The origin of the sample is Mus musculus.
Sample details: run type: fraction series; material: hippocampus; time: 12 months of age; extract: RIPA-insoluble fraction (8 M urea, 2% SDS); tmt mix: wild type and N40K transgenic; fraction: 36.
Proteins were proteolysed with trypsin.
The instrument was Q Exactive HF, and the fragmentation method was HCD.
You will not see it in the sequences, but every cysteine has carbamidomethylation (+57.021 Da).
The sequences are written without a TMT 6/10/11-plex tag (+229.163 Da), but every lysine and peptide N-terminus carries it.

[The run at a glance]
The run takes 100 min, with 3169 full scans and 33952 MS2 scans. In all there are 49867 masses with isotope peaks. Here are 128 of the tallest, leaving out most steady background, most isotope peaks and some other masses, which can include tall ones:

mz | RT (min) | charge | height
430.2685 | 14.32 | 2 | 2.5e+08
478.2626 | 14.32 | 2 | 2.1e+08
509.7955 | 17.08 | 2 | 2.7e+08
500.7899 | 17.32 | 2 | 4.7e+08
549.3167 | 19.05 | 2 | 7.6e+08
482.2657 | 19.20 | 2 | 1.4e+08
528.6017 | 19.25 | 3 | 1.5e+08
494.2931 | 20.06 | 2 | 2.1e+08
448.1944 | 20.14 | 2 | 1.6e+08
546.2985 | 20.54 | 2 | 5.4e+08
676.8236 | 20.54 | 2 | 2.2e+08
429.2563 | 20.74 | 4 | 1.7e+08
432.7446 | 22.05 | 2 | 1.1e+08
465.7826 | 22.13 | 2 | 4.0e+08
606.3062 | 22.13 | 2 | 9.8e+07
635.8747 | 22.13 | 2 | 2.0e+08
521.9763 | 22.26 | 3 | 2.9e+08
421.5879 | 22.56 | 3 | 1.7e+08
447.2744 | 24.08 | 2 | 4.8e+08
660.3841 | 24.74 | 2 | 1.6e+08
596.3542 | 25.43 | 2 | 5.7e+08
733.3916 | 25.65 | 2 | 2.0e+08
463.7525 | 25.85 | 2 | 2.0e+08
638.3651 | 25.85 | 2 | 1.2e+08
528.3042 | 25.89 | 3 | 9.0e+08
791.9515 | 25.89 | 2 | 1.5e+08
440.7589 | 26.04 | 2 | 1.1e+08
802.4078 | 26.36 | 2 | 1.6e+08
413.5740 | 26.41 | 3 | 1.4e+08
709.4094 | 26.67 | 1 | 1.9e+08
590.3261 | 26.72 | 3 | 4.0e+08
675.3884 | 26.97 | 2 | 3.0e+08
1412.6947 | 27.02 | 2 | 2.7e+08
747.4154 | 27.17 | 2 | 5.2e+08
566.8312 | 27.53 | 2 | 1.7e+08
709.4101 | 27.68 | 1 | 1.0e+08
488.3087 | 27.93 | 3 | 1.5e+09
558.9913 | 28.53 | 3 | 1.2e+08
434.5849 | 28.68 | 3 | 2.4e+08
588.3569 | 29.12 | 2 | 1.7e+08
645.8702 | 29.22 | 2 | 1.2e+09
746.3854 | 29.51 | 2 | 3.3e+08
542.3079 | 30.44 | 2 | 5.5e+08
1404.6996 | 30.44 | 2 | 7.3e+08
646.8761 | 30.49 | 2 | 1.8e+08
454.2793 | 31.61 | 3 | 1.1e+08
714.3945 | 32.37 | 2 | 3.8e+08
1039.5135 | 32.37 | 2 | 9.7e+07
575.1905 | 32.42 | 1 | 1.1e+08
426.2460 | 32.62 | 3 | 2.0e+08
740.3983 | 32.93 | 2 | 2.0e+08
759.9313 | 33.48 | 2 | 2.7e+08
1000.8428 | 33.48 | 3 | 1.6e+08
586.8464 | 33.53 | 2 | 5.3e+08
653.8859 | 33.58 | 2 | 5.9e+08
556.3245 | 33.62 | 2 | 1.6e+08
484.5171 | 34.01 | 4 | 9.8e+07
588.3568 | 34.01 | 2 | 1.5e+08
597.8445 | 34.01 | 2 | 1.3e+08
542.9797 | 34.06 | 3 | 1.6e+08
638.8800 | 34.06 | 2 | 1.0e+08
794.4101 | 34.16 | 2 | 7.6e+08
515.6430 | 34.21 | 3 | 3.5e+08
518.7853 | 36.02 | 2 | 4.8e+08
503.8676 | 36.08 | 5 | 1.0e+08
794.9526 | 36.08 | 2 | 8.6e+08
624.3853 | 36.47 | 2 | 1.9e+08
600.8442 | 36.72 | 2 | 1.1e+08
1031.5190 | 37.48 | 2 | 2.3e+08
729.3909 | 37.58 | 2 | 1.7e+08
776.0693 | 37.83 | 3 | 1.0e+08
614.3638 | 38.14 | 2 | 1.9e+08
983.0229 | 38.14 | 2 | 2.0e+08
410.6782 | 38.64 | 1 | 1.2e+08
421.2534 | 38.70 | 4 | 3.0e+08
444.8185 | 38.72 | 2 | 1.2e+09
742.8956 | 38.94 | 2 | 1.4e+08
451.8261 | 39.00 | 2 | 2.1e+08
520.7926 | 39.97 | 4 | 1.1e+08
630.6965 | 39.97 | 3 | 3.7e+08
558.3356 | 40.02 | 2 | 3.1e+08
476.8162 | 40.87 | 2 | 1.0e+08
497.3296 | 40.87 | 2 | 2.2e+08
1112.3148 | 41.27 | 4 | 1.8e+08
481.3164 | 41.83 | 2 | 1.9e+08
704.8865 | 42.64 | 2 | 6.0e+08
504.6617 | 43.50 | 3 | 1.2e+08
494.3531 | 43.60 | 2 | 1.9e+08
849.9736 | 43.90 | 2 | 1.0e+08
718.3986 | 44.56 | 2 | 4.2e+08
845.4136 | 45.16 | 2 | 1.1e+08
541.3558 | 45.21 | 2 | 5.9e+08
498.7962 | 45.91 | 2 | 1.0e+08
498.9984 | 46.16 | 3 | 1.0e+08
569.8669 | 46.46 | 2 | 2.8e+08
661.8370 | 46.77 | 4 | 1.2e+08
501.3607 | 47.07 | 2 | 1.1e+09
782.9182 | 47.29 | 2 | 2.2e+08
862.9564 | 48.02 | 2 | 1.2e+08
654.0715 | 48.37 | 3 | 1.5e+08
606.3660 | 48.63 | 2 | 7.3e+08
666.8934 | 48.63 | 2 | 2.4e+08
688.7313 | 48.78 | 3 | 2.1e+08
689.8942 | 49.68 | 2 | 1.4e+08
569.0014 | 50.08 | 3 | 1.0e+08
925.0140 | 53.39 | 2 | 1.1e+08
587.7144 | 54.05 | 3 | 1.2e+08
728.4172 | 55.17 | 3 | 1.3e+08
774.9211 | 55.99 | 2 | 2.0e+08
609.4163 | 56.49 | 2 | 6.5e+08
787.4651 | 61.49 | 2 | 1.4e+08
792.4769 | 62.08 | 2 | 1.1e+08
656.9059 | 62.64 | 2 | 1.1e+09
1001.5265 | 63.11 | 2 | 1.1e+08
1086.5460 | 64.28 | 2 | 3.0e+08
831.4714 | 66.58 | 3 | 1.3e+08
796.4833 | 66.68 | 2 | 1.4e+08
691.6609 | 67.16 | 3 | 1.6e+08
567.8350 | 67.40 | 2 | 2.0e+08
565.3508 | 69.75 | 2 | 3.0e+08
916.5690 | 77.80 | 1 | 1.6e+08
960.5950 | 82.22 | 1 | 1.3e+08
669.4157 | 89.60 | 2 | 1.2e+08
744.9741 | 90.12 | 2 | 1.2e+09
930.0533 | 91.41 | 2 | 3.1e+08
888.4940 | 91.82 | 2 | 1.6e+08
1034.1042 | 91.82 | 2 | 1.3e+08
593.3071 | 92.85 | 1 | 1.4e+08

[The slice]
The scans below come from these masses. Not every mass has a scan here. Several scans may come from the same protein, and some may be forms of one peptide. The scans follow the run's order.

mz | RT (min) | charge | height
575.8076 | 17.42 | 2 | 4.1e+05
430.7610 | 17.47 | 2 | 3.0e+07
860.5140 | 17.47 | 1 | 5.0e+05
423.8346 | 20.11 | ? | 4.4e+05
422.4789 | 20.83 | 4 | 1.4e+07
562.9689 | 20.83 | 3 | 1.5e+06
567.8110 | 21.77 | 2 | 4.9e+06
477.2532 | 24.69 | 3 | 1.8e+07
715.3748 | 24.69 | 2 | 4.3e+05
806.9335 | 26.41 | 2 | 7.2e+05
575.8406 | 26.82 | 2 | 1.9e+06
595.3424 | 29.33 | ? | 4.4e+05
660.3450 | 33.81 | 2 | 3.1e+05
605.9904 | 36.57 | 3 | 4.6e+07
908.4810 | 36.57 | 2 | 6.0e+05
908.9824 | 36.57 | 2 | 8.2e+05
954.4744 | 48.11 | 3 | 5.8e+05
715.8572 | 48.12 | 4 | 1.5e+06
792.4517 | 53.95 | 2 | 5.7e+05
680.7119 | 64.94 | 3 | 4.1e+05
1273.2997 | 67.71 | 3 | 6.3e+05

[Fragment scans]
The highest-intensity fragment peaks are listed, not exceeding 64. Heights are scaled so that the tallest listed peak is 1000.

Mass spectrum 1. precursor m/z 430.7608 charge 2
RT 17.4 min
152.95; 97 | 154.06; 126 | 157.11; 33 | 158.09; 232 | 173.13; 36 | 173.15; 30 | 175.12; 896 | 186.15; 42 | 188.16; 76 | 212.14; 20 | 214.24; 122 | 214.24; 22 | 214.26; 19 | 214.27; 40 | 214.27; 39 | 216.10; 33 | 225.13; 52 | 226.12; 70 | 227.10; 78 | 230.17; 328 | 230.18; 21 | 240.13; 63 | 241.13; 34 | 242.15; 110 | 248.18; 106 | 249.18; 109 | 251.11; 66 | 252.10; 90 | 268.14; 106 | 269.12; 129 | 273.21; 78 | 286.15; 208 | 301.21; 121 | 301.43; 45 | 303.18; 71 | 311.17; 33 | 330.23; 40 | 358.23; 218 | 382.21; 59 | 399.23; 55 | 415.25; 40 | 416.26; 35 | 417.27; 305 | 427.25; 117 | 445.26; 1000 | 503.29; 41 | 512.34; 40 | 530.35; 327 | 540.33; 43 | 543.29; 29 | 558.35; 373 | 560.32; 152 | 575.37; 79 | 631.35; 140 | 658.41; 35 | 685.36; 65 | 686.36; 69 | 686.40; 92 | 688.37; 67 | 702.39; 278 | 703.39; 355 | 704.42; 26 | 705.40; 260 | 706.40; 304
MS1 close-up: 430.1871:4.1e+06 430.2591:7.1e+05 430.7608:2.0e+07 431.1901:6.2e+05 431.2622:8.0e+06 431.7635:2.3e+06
Explained peaks: [(175.12, "y1 +R"), (303.18, "y3 +AG"), (416.26, "y4 +L"), (503.29, "y5 +S"), (560.32, "y6 +G"), (301.21, "b1 +A"), (358.23, "b2 +G"), (445.26, "b3 +S"), (558.35, "b4 +L"), (686.40, "b6 +AG"), (157.11, "y1-H2O"), (158.09, "y1-NH3"), (286.15, "y3-NH3"), (399.23, "y4-NH3"), (543.29, "y6-NH3"), (427.25, "b3-H2O"), (540.33, "b4-H2O"), (273.21, "a1"), (330.23, "a2"), (417.27, "a3"), (530.35, "a4"), (658.41, "a6"), (242.15, "int(LAG)"), (230.17, "tag ion")]
Interpretation: AGSLAGR (95%)
From: B-cell lymphoma/leukemia 11B (Bcl11b, Q99PV8)

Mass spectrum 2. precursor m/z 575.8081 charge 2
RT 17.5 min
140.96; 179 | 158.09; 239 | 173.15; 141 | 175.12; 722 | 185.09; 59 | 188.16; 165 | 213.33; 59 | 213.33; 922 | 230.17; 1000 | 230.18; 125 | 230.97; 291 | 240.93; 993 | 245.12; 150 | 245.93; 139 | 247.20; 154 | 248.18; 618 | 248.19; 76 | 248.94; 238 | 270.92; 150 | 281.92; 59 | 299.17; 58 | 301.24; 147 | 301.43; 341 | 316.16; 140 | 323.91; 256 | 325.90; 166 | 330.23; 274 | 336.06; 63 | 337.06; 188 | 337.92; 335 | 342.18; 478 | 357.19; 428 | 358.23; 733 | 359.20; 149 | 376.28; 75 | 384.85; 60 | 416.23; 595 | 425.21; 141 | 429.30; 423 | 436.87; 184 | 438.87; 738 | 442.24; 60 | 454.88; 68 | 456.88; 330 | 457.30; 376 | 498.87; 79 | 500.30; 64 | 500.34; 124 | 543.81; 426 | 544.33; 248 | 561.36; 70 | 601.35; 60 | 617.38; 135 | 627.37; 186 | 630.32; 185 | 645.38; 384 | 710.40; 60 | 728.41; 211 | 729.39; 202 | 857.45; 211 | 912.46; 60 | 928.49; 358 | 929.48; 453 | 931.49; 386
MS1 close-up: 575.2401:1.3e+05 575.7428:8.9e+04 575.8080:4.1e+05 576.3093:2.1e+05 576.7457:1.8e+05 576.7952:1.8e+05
Explained peaks: [(175.12, "y1 +R"), (359.20, "y3 +PS"), (358.23, "b1 +Q"), (457.30, "b2 +V"), (544.33, "b3 +S"), (645.38, "b4 +T"), (158.09, "y1-NH3"), (245.12, "y2-NH3"), (342.18, "y3-NH3"), (442.24, "y4-CH4SO"), (630.32, "y6-CH4SO"), (729.39, "y7-CH4SO"), (627.37, "b4-H2O"), (728.41, "b5-CH4SO"), (330.23, "a1"), (429.30, "a2"), (617.38, "a4"), (543.81, "parent-CH4SO(2+)"), (230.17, "tag ion")]
Interpretation: QVSTM[Oxidation]PSR (99%)
From: Frmpd3 (Frmpd3, A0A3G0YW97)

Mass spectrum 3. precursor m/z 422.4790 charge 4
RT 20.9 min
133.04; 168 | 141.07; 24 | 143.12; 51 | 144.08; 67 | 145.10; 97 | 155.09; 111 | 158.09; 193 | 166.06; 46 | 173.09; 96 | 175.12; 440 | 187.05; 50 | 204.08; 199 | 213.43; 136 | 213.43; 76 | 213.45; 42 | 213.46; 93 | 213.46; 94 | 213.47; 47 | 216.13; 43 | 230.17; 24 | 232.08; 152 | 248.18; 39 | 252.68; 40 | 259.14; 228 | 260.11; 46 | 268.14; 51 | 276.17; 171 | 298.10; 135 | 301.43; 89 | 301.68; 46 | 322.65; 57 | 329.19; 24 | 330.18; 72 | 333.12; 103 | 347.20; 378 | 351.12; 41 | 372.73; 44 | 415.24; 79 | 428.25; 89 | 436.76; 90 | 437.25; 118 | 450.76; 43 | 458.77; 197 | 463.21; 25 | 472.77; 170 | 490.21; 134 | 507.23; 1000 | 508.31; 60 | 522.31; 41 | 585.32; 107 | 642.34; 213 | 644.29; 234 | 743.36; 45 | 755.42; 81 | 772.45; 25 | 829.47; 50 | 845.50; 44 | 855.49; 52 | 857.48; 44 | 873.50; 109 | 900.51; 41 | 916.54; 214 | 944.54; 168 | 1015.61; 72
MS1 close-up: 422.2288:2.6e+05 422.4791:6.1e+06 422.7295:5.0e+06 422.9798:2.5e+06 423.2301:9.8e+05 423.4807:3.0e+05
Explained peaks: [(175.12, "y1 +R"), (276.17, "y2 +T"), (347.20, "y3 +A"), (507.23, "y4 +C"), (644.29, "y5 +H"), (322.65, "y5(2+)"), (743.36, "y6 +V"), (301.68, "b3(2+) +TRD"), (772.45, "b5 +GL"), (873.50, "b6 +T"), (437.25, "b6(2+)"), (944.54, "b7 +A"), (472.77, "b7(2+)"), (522.31, "b8(2+) +V"), (158.09, "y1-NH3"), (259.14, "y2-NH3"), (329.19, "y3-H2O"), (330.18, "y3-NH3"), (490.21, "y4-NH3"), (585.32, "b3-NH3"), (642.34, "b4-NH3"), (755.42, "b5-NH3"), (855.49, "b6-H2O"), (428.25, "b6-H2O(2+)"), (845.50, "a6"), (916.54, "a7"), (145.10, "int(TA-CO)"), (173.09, "int(TA)"), (204.08, "int(CA-CO)"), (232.08, "int(CA)"), (298.10, "int(HC)"), (333.12, "int(CAT)"), (133.04, "Imm-C(cam)"), (230.17, "tag ion")]
Interpretation: TRDGLTAVHCATR (99%)
From: SH3 and multiple ankyrin repeat domains protein 3 (Shank3, Q4ACU6)

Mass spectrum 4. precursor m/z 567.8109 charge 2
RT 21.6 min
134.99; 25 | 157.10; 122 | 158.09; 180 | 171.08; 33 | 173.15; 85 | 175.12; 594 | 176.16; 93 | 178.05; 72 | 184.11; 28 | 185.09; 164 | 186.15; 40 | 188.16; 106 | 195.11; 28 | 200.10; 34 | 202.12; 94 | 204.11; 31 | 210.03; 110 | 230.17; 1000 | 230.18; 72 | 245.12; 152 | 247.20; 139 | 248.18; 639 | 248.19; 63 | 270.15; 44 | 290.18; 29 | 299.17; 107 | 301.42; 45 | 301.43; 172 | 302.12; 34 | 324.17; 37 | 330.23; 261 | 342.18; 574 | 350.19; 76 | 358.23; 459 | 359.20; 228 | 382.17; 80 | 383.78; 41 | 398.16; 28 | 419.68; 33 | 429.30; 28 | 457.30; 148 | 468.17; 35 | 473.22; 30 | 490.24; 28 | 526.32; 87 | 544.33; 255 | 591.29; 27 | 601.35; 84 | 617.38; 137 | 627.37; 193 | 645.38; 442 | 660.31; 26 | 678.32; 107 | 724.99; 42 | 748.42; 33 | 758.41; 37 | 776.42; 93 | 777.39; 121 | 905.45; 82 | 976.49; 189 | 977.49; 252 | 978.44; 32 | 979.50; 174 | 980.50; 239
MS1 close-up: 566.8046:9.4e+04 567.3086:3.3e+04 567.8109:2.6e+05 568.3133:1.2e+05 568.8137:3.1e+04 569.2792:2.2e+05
Against scan 2, this peptide measures about 15.99 Da lighter. Shared peaks include scan 2's b1, b2, b3, b4, y1 and y3.
Explained peaks: [(175.12, "y1 +R"), (359.20, "y3 +PS"), (490.24, "y4 +M"), (591.29, "y5 +T"), (678.32, "y6 +S"), (777.39, "y7 +V"), (358.23, "b1 +Q"), (457.30, "b2 +V"), (544.33, "b3 +S"), (645.38, "b4 +T"), (776.42, "b5 +M"), (158.09, "y1-NH3"), (245.12, "y2-NH3"), (342.18, "y3-NH3"), (473.22, "y4-NH3"), (660.31, "y6-H2O"), (526.32, "b3-H2O"), (627.37, "b4-H2O"), (758.41, "b5-H2O"), (330.23, "a1"), (429.30, "a2"), (617.38, "a4"), (748.42, "a5"), (157.10, "int(PS-CO)"), (185.09, "int(PS)"), (230.17, "tag ion")]
Interpretation: QVSTMPSR (99%)
From: Frmpd3 (Frmpd3, A0A3G0YW97)

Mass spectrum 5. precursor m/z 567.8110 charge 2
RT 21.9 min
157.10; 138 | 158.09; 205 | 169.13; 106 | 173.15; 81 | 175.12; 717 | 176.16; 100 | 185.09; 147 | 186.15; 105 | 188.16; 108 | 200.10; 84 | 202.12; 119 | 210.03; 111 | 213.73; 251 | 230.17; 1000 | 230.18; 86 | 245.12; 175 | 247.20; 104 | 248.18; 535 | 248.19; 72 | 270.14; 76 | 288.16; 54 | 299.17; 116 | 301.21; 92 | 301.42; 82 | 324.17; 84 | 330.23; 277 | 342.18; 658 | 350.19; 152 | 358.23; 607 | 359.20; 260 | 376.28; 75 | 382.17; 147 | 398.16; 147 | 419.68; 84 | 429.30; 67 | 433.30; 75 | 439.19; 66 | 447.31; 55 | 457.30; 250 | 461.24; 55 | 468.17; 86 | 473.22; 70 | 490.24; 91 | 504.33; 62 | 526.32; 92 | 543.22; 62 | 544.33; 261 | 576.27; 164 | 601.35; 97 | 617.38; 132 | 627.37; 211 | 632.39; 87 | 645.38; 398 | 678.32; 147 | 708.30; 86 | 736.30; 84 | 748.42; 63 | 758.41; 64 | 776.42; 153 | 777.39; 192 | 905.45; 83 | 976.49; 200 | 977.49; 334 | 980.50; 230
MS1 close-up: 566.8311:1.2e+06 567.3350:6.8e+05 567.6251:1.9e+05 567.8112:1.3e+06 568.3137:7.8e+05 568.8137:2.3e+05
Same precursor as scan 4 and at about the same time. Recurring here: scan 4's b3, b4, b5, y1, y3, y4, y6 and y7.
Explained peaks: [(175.12, "y1 +R"), (359.20, "y3 +PS"), (490.24, "y4 +M"), (678.32, "y6 +ST"), (777.39, "y7 +V"), (358.23, "b1 +Q"), (457.30, "b2 +V"), (544.33, "b3 +S"), (645.38, "b4 +T"), (776.42, "b5 +M"), (158.09, "y1-NH3"), (245.12, "y2-NH3"), (342.18, "y3-NH3"), (473.22, "y4-NH3"), (526.32, "b3-H2O"), (627.37, "b4-H2O"), (758.41, "b5-H2O"), (330.23, "a1"), (429.30, "a2"), (617.38, "a4"), (748.42, "a5"), (157.10, "int(PS-CO)"), (185.09, "int(PS)"), (270.14, "int(VST-H2O)"), (288.16, "int(VST)"), (230.17, "tag ion")]
Interpretation: QVSTMPSR (99%)
From: Frmpd3 (Frmpd3, A0A3G0YW97)

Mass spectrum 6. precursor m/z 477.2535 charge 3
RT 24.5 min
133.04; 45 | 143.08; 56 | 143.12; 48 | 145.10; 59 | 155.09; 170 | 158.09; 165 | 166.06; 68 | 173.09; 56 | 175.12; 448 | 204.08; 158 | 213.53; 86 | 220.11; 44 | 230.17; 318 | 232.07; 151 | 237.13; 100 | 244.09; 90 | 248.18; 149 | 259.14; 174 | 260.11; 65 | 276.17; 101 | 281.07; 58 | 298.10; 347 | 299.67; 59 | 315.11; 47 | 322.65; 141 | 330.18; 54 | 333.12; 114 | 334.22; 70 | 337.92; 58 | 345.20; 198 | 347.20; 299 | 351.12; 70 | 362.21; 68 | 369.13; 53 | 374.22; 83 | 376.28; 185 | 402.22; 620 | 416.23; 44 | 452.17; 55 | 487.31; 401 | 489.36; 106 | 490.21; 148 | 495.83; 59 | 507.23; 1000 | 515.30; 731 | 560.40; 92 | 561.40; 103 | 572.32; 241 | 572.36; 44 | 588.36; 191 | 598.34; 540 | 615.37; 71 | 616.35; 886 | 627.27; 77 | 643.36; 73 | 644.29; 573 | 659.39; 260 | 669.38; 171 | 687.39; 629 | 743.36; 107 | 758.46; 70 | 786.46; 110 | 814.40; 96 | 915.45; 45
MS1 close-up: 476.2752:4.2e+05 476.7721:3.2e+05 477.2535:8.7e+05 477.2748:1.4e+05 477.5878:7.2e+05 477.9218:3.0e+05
Against scan 3, this peptide measures about 257.15 Da lighter. Shared peaks include scan 3's y1, y2, y3, y4, y5, y5(2+) and y6. Moved by the same mass: that scan's b5 to 515.30 (b3 here), b6 to 616.35 (b4 here), b7 to 687.39 (b5 here).
Explained peaks: [(175.12, "y1 +R"), (276.17, "y2 +T"), (347.20, "y3 +A"), (507.23, "y4 +C"), (644.29, "y5 +H"), (322.65, "y5(2+)"), (743.36, "y6 +V"), (814.40, "y7 +A"), (915.45, "y8 +T"), (345.20, "b1 +D"), (402.22, "b2 +G"), (515.30, "b3 +L"), (616.35, "b4 +T"), (687.39, "b5 +A"), (786.46, "b6 +V"), (158.09, "y1-NH3"), (259.14, "y2-NH3"), (330.18, "y3-NH3"), (490.21, "y4-NH3"), (627.27, "y5-NH3"), (598.34, "b4-H2O"), (669.38, "b5-H2O"), (374.22, "a2"), (487.31, "a3"), (588.36, "a4"), (659.39, "a5"), (758.46, "a6"), (145.10, "int(TA-CO)"), (173.09, "int(TA)"), (204.08, "int(CA-CO)"), (232.07, "int(CA)"), (237.13, "int(VH)"), (298.10, "int(HC)"), (315.11, "int(CAT-H2O)"), (333.12, "int(CAT)"), (369.13, "int(HCA)"), (133.04, "Imm-C(cam)"), (230.17, "tag ion")]
Interpretation: DGLTAVHCATR (99%)
From: SH3 and multiple ankyrin repeat domains protein 3 (Shank3, Q4ACU6)

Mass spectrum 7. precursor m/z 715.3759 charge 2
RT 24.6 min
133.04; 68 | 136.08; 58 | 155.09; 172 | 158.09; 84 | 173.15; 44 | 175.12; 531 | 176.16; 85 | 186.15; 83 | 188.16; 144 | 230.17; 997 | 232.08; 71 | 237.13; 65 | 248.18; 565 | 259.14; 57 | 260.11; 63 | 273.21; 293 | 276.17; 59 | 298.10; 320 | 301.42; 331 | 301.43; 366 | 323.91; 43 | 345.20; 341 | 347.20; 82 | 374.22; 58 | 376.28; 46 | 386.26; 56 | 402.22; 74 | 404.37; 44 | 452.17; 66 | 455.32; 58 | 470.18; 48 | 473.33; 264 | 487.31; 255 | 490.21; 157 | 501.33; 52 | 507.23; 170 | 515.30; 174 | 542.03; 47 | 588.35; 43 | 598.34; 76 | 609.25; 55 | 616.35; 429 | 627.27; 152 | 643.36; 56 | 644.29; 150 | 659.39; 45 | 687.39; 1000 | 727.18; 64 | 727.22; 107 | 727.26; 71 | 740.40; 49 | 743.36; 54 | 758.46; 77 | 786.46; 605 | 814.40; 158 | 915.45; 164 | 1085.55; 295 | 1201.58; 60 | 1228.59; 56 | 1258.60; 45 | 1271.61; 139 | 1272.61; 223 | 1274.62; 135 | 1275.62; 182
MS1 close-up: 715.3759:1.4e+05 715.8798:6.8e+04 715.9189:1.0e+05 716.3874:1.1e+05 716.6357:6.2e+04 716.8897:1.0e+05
The same neutral mass as scan 6, in a different charge state and at about the same time. Recurring here: scan 6's y1, y2, y3, y4, y5, y6, y7 and y8.
Explained peaks: [(175.12, "y1 +R"), (276.17, "y2 +T"), (347.20, "y3 +A"), (507.23, "y4 +C"), (644.29, "y5 +H"), (743.36, "y6 +V"), (814.40, "y7 +A"), (915.45, "y8 +T"), (1085.55, "y10 +GL"), (345.20, "b1 +D"), (402.22, "b2 +G"), (515.30, "b3 +L"), (616.35, "b4 +T"), (687.39, "b5 +A"), (786.46, "b6 +V"), (158.09, "y1-NH3"), (259.14, "y2-NH3"), (490.21, "y4-NH3"), (627.27, "y5-NH3"), (598.34, "b4-H2O"), (374.22, "a2"), (487.31, "a3"), (588.35, "a4"), (659.39, "a5"), (758.46, "a6"), (232.08, "int(CA)"), (237.13, "int(VH)"), (298.10, "int(HC)"), (470.18, "int(HCAT)"), (133.04, "Imm-C(cam)"), (230.17, "tag ion")]
Interpretation: DGLTAVHCATR (99%)
From: SH3 and multiple ankyrin repeat domains protein 3 (Shank3, Q4ACU6)

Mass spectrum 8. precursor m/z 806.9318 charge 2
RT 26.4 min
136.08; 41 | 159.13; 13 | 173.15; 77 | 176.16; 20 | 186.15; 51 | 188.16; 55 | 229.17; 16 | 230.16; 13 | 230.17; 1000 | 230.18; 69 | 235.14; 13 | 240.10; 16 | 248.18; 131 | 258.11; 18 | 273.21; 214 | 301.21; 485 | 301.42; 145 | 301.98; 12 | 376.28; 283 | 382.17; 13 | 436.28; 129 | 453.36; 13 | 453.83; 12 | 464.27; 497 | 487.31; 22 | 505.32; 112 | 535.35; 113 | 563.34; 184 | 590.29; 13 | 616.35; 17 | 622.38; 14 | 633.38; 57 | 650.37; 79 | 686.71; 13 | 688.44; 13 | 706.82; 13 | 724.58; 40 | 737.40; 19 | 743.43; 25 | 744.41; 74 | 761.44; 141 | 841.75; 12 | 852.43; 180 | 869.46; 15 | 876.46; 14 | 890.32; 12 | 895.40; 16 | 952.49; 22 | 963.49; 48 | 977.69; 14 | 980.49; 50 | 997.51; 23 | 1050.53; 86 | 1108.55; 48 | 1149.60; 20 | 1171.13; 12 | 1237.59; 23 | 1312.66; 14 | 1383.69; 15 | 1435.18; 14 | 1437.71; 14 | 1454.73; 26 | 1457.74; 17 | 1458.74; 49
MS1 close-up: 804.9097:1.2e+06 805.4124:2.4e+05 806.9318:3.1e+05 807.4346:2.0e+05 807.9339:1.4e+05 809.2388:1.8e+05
Explained peaks: [(376.28, "y1 +K"), (505.32, "y2 +E"), (633.38, "y3 +Q"), (761.44, "y4 +Q"), (876.46, "y5 +D"), (963.49, "y6 +S"), (1050.53, "y7 +S"), (1149.60, "y8 +V"), (1312.66, "y9 +Y"), (301.21, "b1 +A"), (464.27, "b2 +Y"), (563.34, "b3 +V"), (650.37, "b4 +S"), (737.40, "b5 +S"), (852.43, "b6 +D"), (980.49, "b7 +Q"), (1108.55, "b8 +Q"), (1237.59, "b9 +E"), (487.31, "y2-H2O"), (616.35, "y3-NH3"), (743.43, "y4-H2O"), (744.41, "y4-NH3"), (273.21, "a1"), (436.28, "a2"), (535.35, "a3"), (622.38, "a4"), (952.49, "a7"), (240.10, "int(QE-H2O)"), (258.11, "int(QE)"), (136.08, "Imm-Y"), (230.17, "tag ion")]
Interpretation: AYVSSDQQEK (99%)
From: Intraflagellar transport protein 81 homolog (Ift81, O35594)

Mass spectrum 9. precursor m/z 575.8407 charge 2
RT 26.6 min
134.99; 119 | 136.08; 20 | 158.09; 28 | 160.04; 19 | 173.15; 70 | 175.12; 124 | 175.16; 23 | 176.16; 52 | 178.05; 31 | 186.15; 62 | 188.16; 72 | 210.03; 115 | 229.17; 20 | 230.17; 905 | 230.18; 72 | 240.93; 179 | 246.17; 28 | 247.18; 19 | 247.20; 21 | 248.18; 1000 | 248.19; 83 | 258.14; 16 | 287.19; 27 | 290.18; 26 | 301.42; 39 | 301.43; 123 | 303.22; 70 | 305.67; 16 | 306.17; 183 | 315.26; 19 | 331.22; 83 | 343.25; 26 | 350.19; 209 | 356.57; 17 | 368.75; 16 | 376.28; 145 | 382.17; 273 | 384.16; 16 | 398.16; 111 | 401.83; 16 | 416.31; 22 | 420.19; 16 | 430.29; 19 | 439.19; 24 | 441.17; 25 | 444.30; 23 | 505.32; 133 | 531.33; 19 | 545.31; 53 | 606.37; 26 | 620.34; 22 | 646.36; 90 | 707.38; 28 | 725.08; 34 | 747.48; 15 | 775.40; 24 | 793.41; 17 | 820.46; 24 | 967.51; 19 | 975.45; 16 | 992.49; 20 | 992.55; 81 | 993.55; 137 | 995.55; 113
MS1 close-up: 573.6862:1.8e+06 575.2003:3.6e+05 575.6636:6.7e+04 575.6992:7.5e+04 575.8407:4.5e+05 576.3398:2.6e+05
Explained peaks: [(175.12, "y1 +R"), (620.34, "y5"), (707.38, "y6 +S"), (331.22, "b1 +T"), (444.30, "b2 +I"), (531.33, "b3 +S"), (820.46, "b6 +TTS"), (158.09, "y1-NH3"), (303.22, "a1"), (416.31, "a2"), (230.17, "tag ion")]
Interpretation: TISTTSRR (90%)
From: Cytochrome c oxidase subunit 7A2, mitochondrial (Cox7a2, P48771)

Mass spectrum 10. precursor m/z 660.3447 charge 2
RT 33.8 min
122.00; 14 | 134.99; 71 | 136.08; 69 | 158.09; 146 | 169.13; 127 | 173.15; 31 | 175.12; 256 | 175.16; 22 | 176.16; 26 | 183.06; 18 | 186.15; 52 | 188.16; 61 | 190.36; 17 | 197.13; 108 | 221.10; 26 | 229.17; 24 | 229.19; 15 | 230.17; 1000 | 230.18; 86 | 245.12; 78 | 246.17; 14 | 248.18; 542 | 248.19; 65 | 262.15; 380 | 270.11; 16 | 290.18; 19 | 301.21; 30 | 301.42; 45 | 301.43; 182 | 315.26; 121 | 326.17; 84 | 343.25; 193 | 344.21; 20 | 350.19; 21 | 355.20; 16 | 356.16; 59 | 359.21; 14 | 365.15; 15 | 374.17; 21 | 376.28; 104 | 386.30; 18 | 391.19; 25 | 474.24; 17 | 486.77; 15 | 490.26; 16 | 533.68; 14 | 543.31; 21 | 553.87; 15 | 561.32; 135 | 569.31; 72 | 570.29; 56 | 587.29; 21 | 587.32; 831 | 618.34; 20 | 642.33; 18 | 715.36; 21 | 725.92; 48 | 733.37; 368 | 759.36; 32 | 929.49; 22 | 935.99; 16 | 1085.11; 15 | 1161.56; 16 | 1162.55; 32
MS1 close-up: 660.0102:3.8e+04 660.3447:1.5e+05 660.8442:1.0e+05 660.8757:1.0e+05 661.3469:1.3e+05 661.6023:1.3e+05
Explained peaks: [(175.12, "y1 +R"), (262.15, "y2 +S"), (391.19, "y3 +E"), (490.26, "y4 +V"), (587.32, "y5 +P"), (759.36, "y7 +GD"), (343.25, "b1 +L"), (561.32, "b2 +W[Dioxidation]"), (618.34, "b3 +G"), (733.37, "b4 +D"), (929.49, "b6 +PV"), (158.09, "y1-NH3"), (245.12, "y2-NH3"), (374.17, "y3-NH3"), (569.31, "y5-H2O"), (570.29, "y5-NH3"), (543.31, "b2-H2O"), (715.36, "b4-H2O"), (315.26, "a1"), (169.13, "int(PV-CO)"), (197.13, "int(PV)"), (270.11, "int(GDP)"), (326.17, "int(PVE)"), (230.17, "tag ion")]
Interpretation: LW[Dioxidation]GDPVESR (90%)
From: SH3 and multiple ankyrin repeat domains protein 3 (Shank3, Q4ACU6)

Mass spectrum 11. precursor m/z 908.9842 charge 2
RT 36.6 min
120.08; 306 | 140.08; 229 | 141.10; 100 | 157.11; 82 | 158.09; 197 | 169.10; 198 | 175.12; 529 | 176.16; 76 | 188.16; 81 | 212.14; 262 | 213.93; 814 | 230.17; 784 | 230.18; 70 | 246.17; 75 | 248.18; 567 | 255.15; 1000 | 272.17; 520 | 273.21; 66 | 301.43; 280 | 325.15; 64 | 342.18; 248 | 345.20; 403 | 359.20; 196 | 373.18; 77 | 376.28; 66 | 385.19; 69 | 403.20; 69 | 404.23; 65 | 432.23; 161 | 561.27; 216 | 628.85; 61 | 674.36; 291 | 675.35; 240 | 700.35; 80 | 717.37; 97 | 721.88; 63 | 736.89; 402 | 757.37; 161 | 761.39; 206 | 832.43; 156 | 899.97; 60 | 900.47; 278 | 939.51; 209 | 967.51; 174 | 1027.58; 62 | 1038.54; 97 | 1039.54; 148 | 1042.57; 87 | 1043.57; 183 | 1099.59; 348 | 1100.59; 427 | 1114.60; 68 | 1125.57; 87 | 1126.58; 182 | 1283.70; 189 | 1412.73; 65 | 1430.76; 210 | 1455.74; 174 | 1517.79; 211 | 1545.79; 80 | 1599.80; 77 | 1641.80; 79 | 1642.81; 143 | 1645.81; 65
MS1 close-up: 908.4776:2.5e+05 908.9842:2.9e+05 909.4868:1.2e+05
Explained peaks: [(175.12, "y1 +R"), (272.17, "y2 +P"), (359.20, "y3 +S"), (674.36, "y6 +PAF"), (761.39, "y7 +S"), (832.43, "y8 +A"), (1042.57, "y10 +PL"), (1099.59, "y11 +G"), (345.20, "b1 +D"), (432.23, "b2 +S"), (561.27, "b3 +E"), (717.37, "b4 +R"), (157.11, "y1-H2O"), (158.09, "y1-NH3"), (255.15, "y2-NH3"), (342.18, "y3-NH3"), (700.35, "b4-NH3"), (757.37, "b5-NH3"), (967.51, "b7-NH3"), (1038.54, "b8-NH3"), (1125.57, "b9-NH3"), (404.23, "a2"), (899.97, "parent-NH3(2+)"), (141.10, "int(PA-CO)"), (169.10, "int(PA)"), (373.18, "int(SER)"), (403.20, "int(SPAF)"), (120.08, "Imm-F"), (230.17, "tag ion"), (1039.54, "b8-NH3+i"), (1043.57, "y10+i"), (1100.59, "y11+i"), (1126.58, "b9-NH3+i")]
Interpretation: DSERGPLASPAFSPR via the M+1 peak (99%)
From: SH3 and multiple ankyrin repeat domains protein 3 (Shank3, Q4ACU6)

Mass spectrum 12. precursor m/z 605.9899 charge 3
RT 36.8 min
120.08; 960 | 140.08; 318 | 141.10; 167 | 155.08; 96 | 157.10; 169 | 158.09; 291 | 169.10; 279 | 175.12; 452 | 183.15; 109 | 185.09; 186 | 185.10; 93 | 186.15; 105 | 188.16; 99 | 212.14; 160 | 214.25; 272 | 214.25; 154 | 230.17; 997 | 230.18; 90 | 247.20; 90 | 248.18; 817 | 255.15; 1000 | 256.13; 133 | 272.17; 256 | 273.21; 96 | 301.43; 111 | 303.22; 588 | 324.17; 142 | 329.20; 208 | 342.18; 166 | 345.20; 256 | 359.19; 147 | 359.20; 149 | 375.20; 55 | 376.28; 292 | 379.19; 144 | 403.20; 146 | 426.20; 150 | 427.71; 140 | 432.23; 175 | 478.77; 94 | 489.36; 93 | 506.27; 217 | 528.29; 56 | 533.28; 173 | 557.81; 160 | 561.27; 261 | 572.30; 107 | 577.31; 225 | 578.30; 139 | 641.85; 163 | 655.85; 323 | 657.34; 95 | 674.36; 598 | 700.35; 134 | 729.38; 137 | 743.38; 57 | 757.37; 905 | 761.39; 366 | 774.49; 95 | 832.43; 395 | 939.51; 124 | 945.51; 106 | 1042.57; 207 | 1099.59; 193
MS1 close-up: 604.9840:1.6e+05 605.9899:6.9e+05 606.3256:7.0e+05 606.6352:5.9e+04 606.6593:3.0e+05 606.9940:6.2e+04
Explained peaks: [(175.12, "y1 +R"), (272.17, "y2 +P"), (359.20, "y3 +S"), (506.27, "y4 +F"), (577.31, "y5 +A"), (674.36, "y6 +P"), (761.39, "y7 +S"), (832.43, "y8 +A"), (945.51, "y9 +L"), (1042.57, "y10 +P"), (1099.59, "y11 +G"), (345.20, "b1 +D"), (432.23, "b2 +S"), (561.27, "b3 +E"), (359.19, "b4(2+) +R"), (528.29, "b8(2+)"), (655.85, "b11(2+) +SPA"), (729.38, "b12(2+) +F"), (158.09, "y1-NH3"), (255.15, "y2-NH3"), (342.18, "y3-NH3"), (657.34, "y6-NH3"), (743.38, "y7-H2O"), (700.35, "b4-NH3"), (757.37, "b5-NH3"), (379.19, "b5-NH3(2+)"), (427.71, "b6-NH3(2+)"), (533.28, "a3"), (141.10, "int(PA-CO)"), (155.08, "int(GP)"), (157.10, "int(SP-CO)"), (169.10, "int(PA)"), (185.09, "int(SP)"), (256.13, "int(ASP)"), (403.20, "int(SPAF)"), (120.08, "Imm-F"), (230.17, "tag ion")]
Interpretation: DSERGPLASPAFSPR (99%)
From: SH3 and multiple ankyrin repeat domains protein 3 (Shank3, Q4ACU6)

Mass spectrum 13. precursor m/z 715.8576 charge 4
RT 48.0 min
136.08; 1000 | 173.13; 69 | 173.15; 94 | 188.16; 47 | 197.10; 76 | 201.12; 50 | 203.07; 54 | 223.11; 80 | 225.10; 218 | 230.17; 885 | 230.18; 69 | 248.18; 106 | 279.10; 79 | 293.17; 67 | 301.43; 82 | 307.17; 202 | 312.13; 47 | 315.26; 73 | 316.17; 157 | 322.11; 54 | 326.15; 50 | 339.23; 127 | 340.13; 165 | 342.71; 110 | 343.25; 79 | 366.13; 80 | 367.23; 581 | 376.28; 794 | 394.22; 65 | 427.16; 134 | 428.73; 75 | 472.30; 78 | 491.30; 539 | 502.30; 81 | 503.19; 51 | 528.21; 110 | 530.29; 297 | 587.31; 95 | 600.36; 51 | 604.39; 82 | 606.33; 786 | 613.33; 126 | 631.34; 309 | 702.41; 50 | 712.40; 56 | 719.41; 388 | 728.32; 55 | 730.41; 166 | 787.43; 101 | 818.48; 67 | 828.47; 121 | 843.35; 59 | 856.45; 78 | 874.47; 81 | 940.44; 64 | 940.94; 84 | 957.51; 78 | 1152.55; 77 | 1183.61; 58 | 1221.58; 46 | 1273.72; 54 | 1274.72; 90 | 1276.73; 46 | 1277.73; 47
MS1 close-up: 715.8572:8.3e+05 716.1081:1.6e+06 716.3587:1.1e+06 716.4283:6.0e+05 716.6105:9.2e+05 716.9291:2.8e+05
Explained peaks: [(376.28, "y1 +K"), (491.30, "y2 +D"), (606.33, "y3 +D"), (719.41, "y4 +I"), (818.48, "y5 +V"), (1183.61, "y8 +SDY"), (367.23, "b1 +H"), (530.29, "b2 +Y"), (631.34, "b3 +T"), (316.17, "b3(2+)"), (730.41, "b4 +V"), (787.43, "b5 +G"), (394.22, "b5(2+)"), (874.47, "b6 +S"), (1152.55, "b8 +YD"), (940.44, "b15(2+)"), (613.33, "b3-H2O"), (307.17, "b3-H2O(2+)"), (712.40, "b4-H2O"), (856.45, "b6-H2O"), (428.73, "b6-H2O(2+)"), (1221.58, "b9-H2O"), (339.23, "a1"), (502.30, "a2"), (702.41, "a4"), (173.13, "int(TV-CO)"), (197.10, "int(SH-CO)"), (201.12, "int(TV)"), (203.07, "int(DS)"), (225.10, "int(SH)"), (279.10, "int(YD)"), (312.13, "int(SHS)"), (322.11, "int(HSD-H2O)"), (326.15, "int(TSH)"), (340.13, "int(HSD)"), (366.13, "int(SYD)"), (427.16, "int(SHSD)"), (503.19, "int(HSDY)"), (136.08, "Imm-Y"), (230.17, "tag ion"), (940.94, "b15(2+)+i")]
Interpretation: HYTVGSYDSLTSHSDYVIDDK (99%)
From: SH3 and multiple ankyrin repeat domains protein 3 (Shank3, Q4ACU6)
Apparently also in the isolation window: IEQLDEVK, charge 2, m/z 716.43; its peaks: b2 472.30, b3 600.36, y3 604.39, b5 828.47, b6 957.51

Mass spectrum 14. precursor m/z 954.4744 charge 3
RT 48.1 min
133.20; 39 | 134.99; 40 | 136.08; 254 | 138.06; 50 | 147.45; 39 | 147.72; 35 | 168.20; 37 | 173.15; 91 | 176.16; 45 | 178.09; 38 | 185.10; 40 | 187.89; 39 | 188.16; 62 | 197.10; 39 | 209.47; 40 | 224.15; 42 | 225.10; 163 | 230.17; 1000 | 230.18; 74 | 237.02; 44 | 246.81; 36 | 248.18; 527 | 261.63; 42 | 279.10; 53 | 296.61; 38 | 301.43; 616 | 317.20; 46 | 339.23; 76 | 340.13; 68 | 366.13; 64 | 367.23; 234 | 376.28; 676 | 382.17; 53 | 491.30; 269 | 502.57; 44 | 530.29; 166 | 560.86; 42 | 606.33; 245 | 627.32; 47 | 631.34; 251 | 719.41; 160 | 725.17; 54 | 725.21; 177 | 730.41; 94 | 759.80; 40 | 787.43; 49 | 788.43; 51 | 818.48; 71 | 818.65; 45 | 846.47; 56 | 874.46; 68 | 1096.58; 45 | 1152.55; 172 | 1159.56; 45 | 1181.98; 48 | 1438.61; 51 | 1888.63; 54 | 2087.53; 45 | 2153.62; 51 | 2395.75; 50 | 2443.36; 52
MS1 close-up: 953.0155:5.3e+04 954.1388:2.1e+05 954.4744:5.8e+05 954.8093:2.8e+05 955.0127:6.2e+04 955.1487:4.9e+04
Explained peaks: [(376.28, "y1 +K"), (491.30, "y2 +D"), (606.33, "y3 +D"), (719.41, "y4 +I"), (818.48, "y5 +V"), (1096.58, "y7 +DY"), (367.23, "b1 +H"), (530.29, "b2 +Y"), (631.34, "b3 +T"), (730.41, "b4 +V"), (787.43, "b5 +G"), (874.46, "b6 +S"), (1152.55, "b8 +YD"), (339.23, "a1"), (846.47, "a6"), (340.13, "int(HSD)"), (366.13, "int(SYD)"), (136.08, "Imm-Y"), (230.17, "tag ion"), (788.43, "b5+i")]
Interpretation: HYTVGSYDSLTSHSDYVIDDK via the M+1 peak (99%)
From: SH3 and multiple ankyrin repeat domains protein 3 (Shank3, Q4ACU6)

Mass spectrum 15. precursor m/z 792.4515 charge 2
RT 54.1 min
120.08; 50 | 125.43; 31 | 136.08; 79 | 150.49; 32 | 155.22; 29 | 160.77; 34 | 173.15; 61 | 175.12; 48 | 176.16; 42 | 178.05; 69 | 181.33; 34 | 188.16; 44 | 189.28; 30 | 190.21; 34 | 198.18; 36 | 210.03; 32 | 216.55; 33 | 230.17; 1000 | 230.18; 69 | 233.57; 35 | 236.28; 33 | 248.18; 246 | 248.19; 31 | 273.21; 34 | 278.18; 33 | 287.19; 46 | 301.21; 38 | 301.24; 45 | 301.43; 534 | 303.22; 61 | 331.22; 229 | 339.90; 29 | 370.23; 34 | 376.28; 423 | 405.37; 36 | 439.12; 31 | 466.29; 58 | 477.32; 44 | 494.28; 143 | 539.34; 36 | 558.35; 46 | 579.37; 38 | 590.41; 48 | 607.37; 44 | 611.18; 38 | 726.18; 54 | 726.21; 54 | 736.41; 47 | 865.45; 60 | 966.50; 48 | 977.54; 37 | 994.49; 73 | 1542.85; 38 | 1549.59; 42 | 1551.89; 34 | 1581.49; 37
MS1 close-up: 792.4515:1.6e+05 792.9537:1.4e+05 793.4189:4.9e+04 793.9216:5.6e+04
Explained peaks: [(376.28, "y1 +K"), (477.32, "y2 +T"), (590.41, "y3 +L"), (977.54, "y6 +EEE"), (331.22, "b1 +T"), (494.28, "b2 +Y"), (607.37, "b3 +L"), (736.41, "b4 +E"), (865.45, "b5 +E"), (994.49, "b6 +E"), (303.22, "a1"), (466.29, "a2"), (579.37, "a3"), (966.50, "a6"), (136.08, "Imm-Y"), (230.17, "tag ion")]
Interpretation: TYLEEELTK (99%)
From: Inositol-trisphosphate 3-kinase A (Itpka, Q8R071)

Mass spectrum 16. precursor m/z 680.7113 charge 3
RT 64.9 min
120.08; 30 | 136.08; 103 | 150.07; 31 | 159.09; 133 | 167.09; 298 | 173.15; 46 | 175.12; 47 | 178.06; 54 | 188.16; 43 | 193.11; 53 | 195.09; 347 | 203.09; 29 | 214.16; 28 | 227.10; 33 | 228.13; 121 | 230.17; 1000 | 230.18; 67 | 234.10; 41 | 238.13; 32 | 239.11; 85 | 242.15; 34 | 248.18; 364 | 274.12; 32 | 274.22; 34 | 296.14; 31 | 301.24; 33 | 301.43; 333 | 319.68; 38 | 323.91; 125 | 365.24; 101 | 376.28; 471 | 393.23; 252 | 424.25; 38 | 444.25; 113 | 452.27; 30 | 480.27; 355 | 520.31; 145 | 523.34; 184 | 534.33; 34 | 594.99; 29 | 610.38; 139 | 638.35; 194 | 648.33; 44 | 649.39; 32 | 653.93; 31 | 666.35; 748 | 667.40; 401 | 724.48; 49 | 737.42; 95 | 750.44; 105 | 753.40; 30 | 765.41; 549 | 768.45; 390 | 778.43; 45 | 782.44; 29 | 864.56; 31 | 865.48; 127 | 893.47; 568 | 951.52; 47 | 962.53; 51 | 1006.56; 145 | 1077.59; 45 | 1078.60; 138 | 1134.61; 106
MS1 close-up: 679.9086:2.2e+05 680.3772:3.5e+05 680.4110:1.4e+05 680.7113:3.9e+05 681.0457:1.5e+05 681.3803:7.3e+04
Explained peaks: [(376.28, "y1 +K"), (523.34, "y2 +F"), (610.38, "y3 +S"), (667.40, "y4 +G"), (768.45, "y5 +T"), (962.53, "y7 +GH"), (393.23, "b1 +Y"), (480.27, "b2 +S"), (666.35, "b3 +W"), (765.41, "b4 +V"), (893.47, "b5 +Q"), (1006.56, "b6 +L"), (1077.59, "b7 +A"), (1134.61, "b8 +G"), (649.39, "y4-H2O"), (750.44, "y5-H2O"), (444.25, "y6-H2O(2+)"), (648.33, "b3-H2O"), (365.24, "a1"), (452.27, "a2"), (638.35, "a3"), (737.42, "a4"), (865.48, "a5"), (167.09, "int(GH-CO)"), (195.09, "int(GH)"), (214.16, "int(QL-CO)"), (228.13, "int(VQ)"), (239.11, "int(HT)"), (242.15, "int(QL)"), (274.12, "int(SW)"), (296.14, "int(GHT)"), (120.08, "Imm-F"), (136.08, "Imm-Y"), (159.09, "Imm-W"), (230.17, "tag ion"), (1078.60, "b7+i")]
Interpretation: YSWVQLAGHTGSFK via the M+1 peak (99%)
From: Inositol-trisphosphate 3-kinase A (Itpka, Q8R071)

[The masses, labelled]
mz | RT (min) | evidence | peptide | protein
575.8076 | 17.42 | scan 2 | QVSTM[Oxidation]PSR | Frmpd3
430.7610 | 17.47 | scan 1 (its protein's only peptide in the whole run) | AGSLAGR | Bcl11b (rests on one peptide)
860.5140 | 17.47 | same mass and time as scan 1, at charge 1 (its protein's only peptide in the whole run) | AGSLAGR | Bcl11b (rests on one peptide)
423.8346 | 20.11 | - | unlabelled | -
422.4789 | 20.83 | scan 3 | TRDGLTAVHCATR | Shank3
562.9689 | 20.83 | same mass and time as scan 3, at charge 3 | TRDGLTAVHCATR | Shank3
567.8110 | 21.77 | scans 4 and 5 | QVSTMPSR | Frmpd3
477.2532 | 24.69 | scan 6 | DGLTAVHCATR | Shank3
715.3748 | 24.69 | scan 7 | DGLTAVHCATR | Shank3
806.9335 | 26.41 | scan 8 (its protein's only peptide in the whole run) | AYVSSDQQEK | Ift81 (rests on one peptide)
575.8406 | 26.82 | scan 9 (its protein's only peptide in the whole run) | TISTTSRR | Cox7a2 (rests on one peptide)
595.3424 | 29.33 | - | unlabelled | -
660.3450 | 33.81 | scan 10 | LW[Dioxidation]GDPVESR | Shank3
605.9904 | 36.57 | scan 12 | DSERGPLASPAFSPR | Shank3
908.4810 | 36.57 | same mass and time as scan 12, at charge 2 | DSERGPLASPAFSPR | Shank3
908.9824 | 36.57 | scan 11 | DSERGPLASPAFSPR via the M+1 peak | Shank3
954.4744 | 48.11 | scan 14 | HYTVGSYDSLTSHSDYVIDDK via the M+1 peak | Shank3
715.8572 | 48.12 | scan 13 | HYTVGSYDSLTSHSDYVIDDK | Shank3
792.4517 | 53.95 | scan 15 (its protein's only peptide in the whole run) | TYLEEELTK | Itpka (rests on one peptide)
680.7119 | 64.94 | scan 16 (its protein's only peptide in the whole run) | YSWVQLAGHTGSFK via the M+1 peak | Itpka (rests on one peptide)
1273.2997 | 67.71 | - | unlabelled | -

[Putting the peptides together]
- Scans 3, 6, 7, 10, 11, 12, 13 and 14: 5 peptides of SH3 and multiple ankyrin repeat domains protein 3 (Shank3, Q4ACU6). These scans cover residues 180-192, 549-569, 1151-1165 and 1473-1481 of its 1730 residues.
- Scans 15 and 16: 2 peptides of Inositol-trisphosphate 3-kinase A (Itpka, Q8R071). These scans cover residues 184-197 and 267-275 of its 459 residues.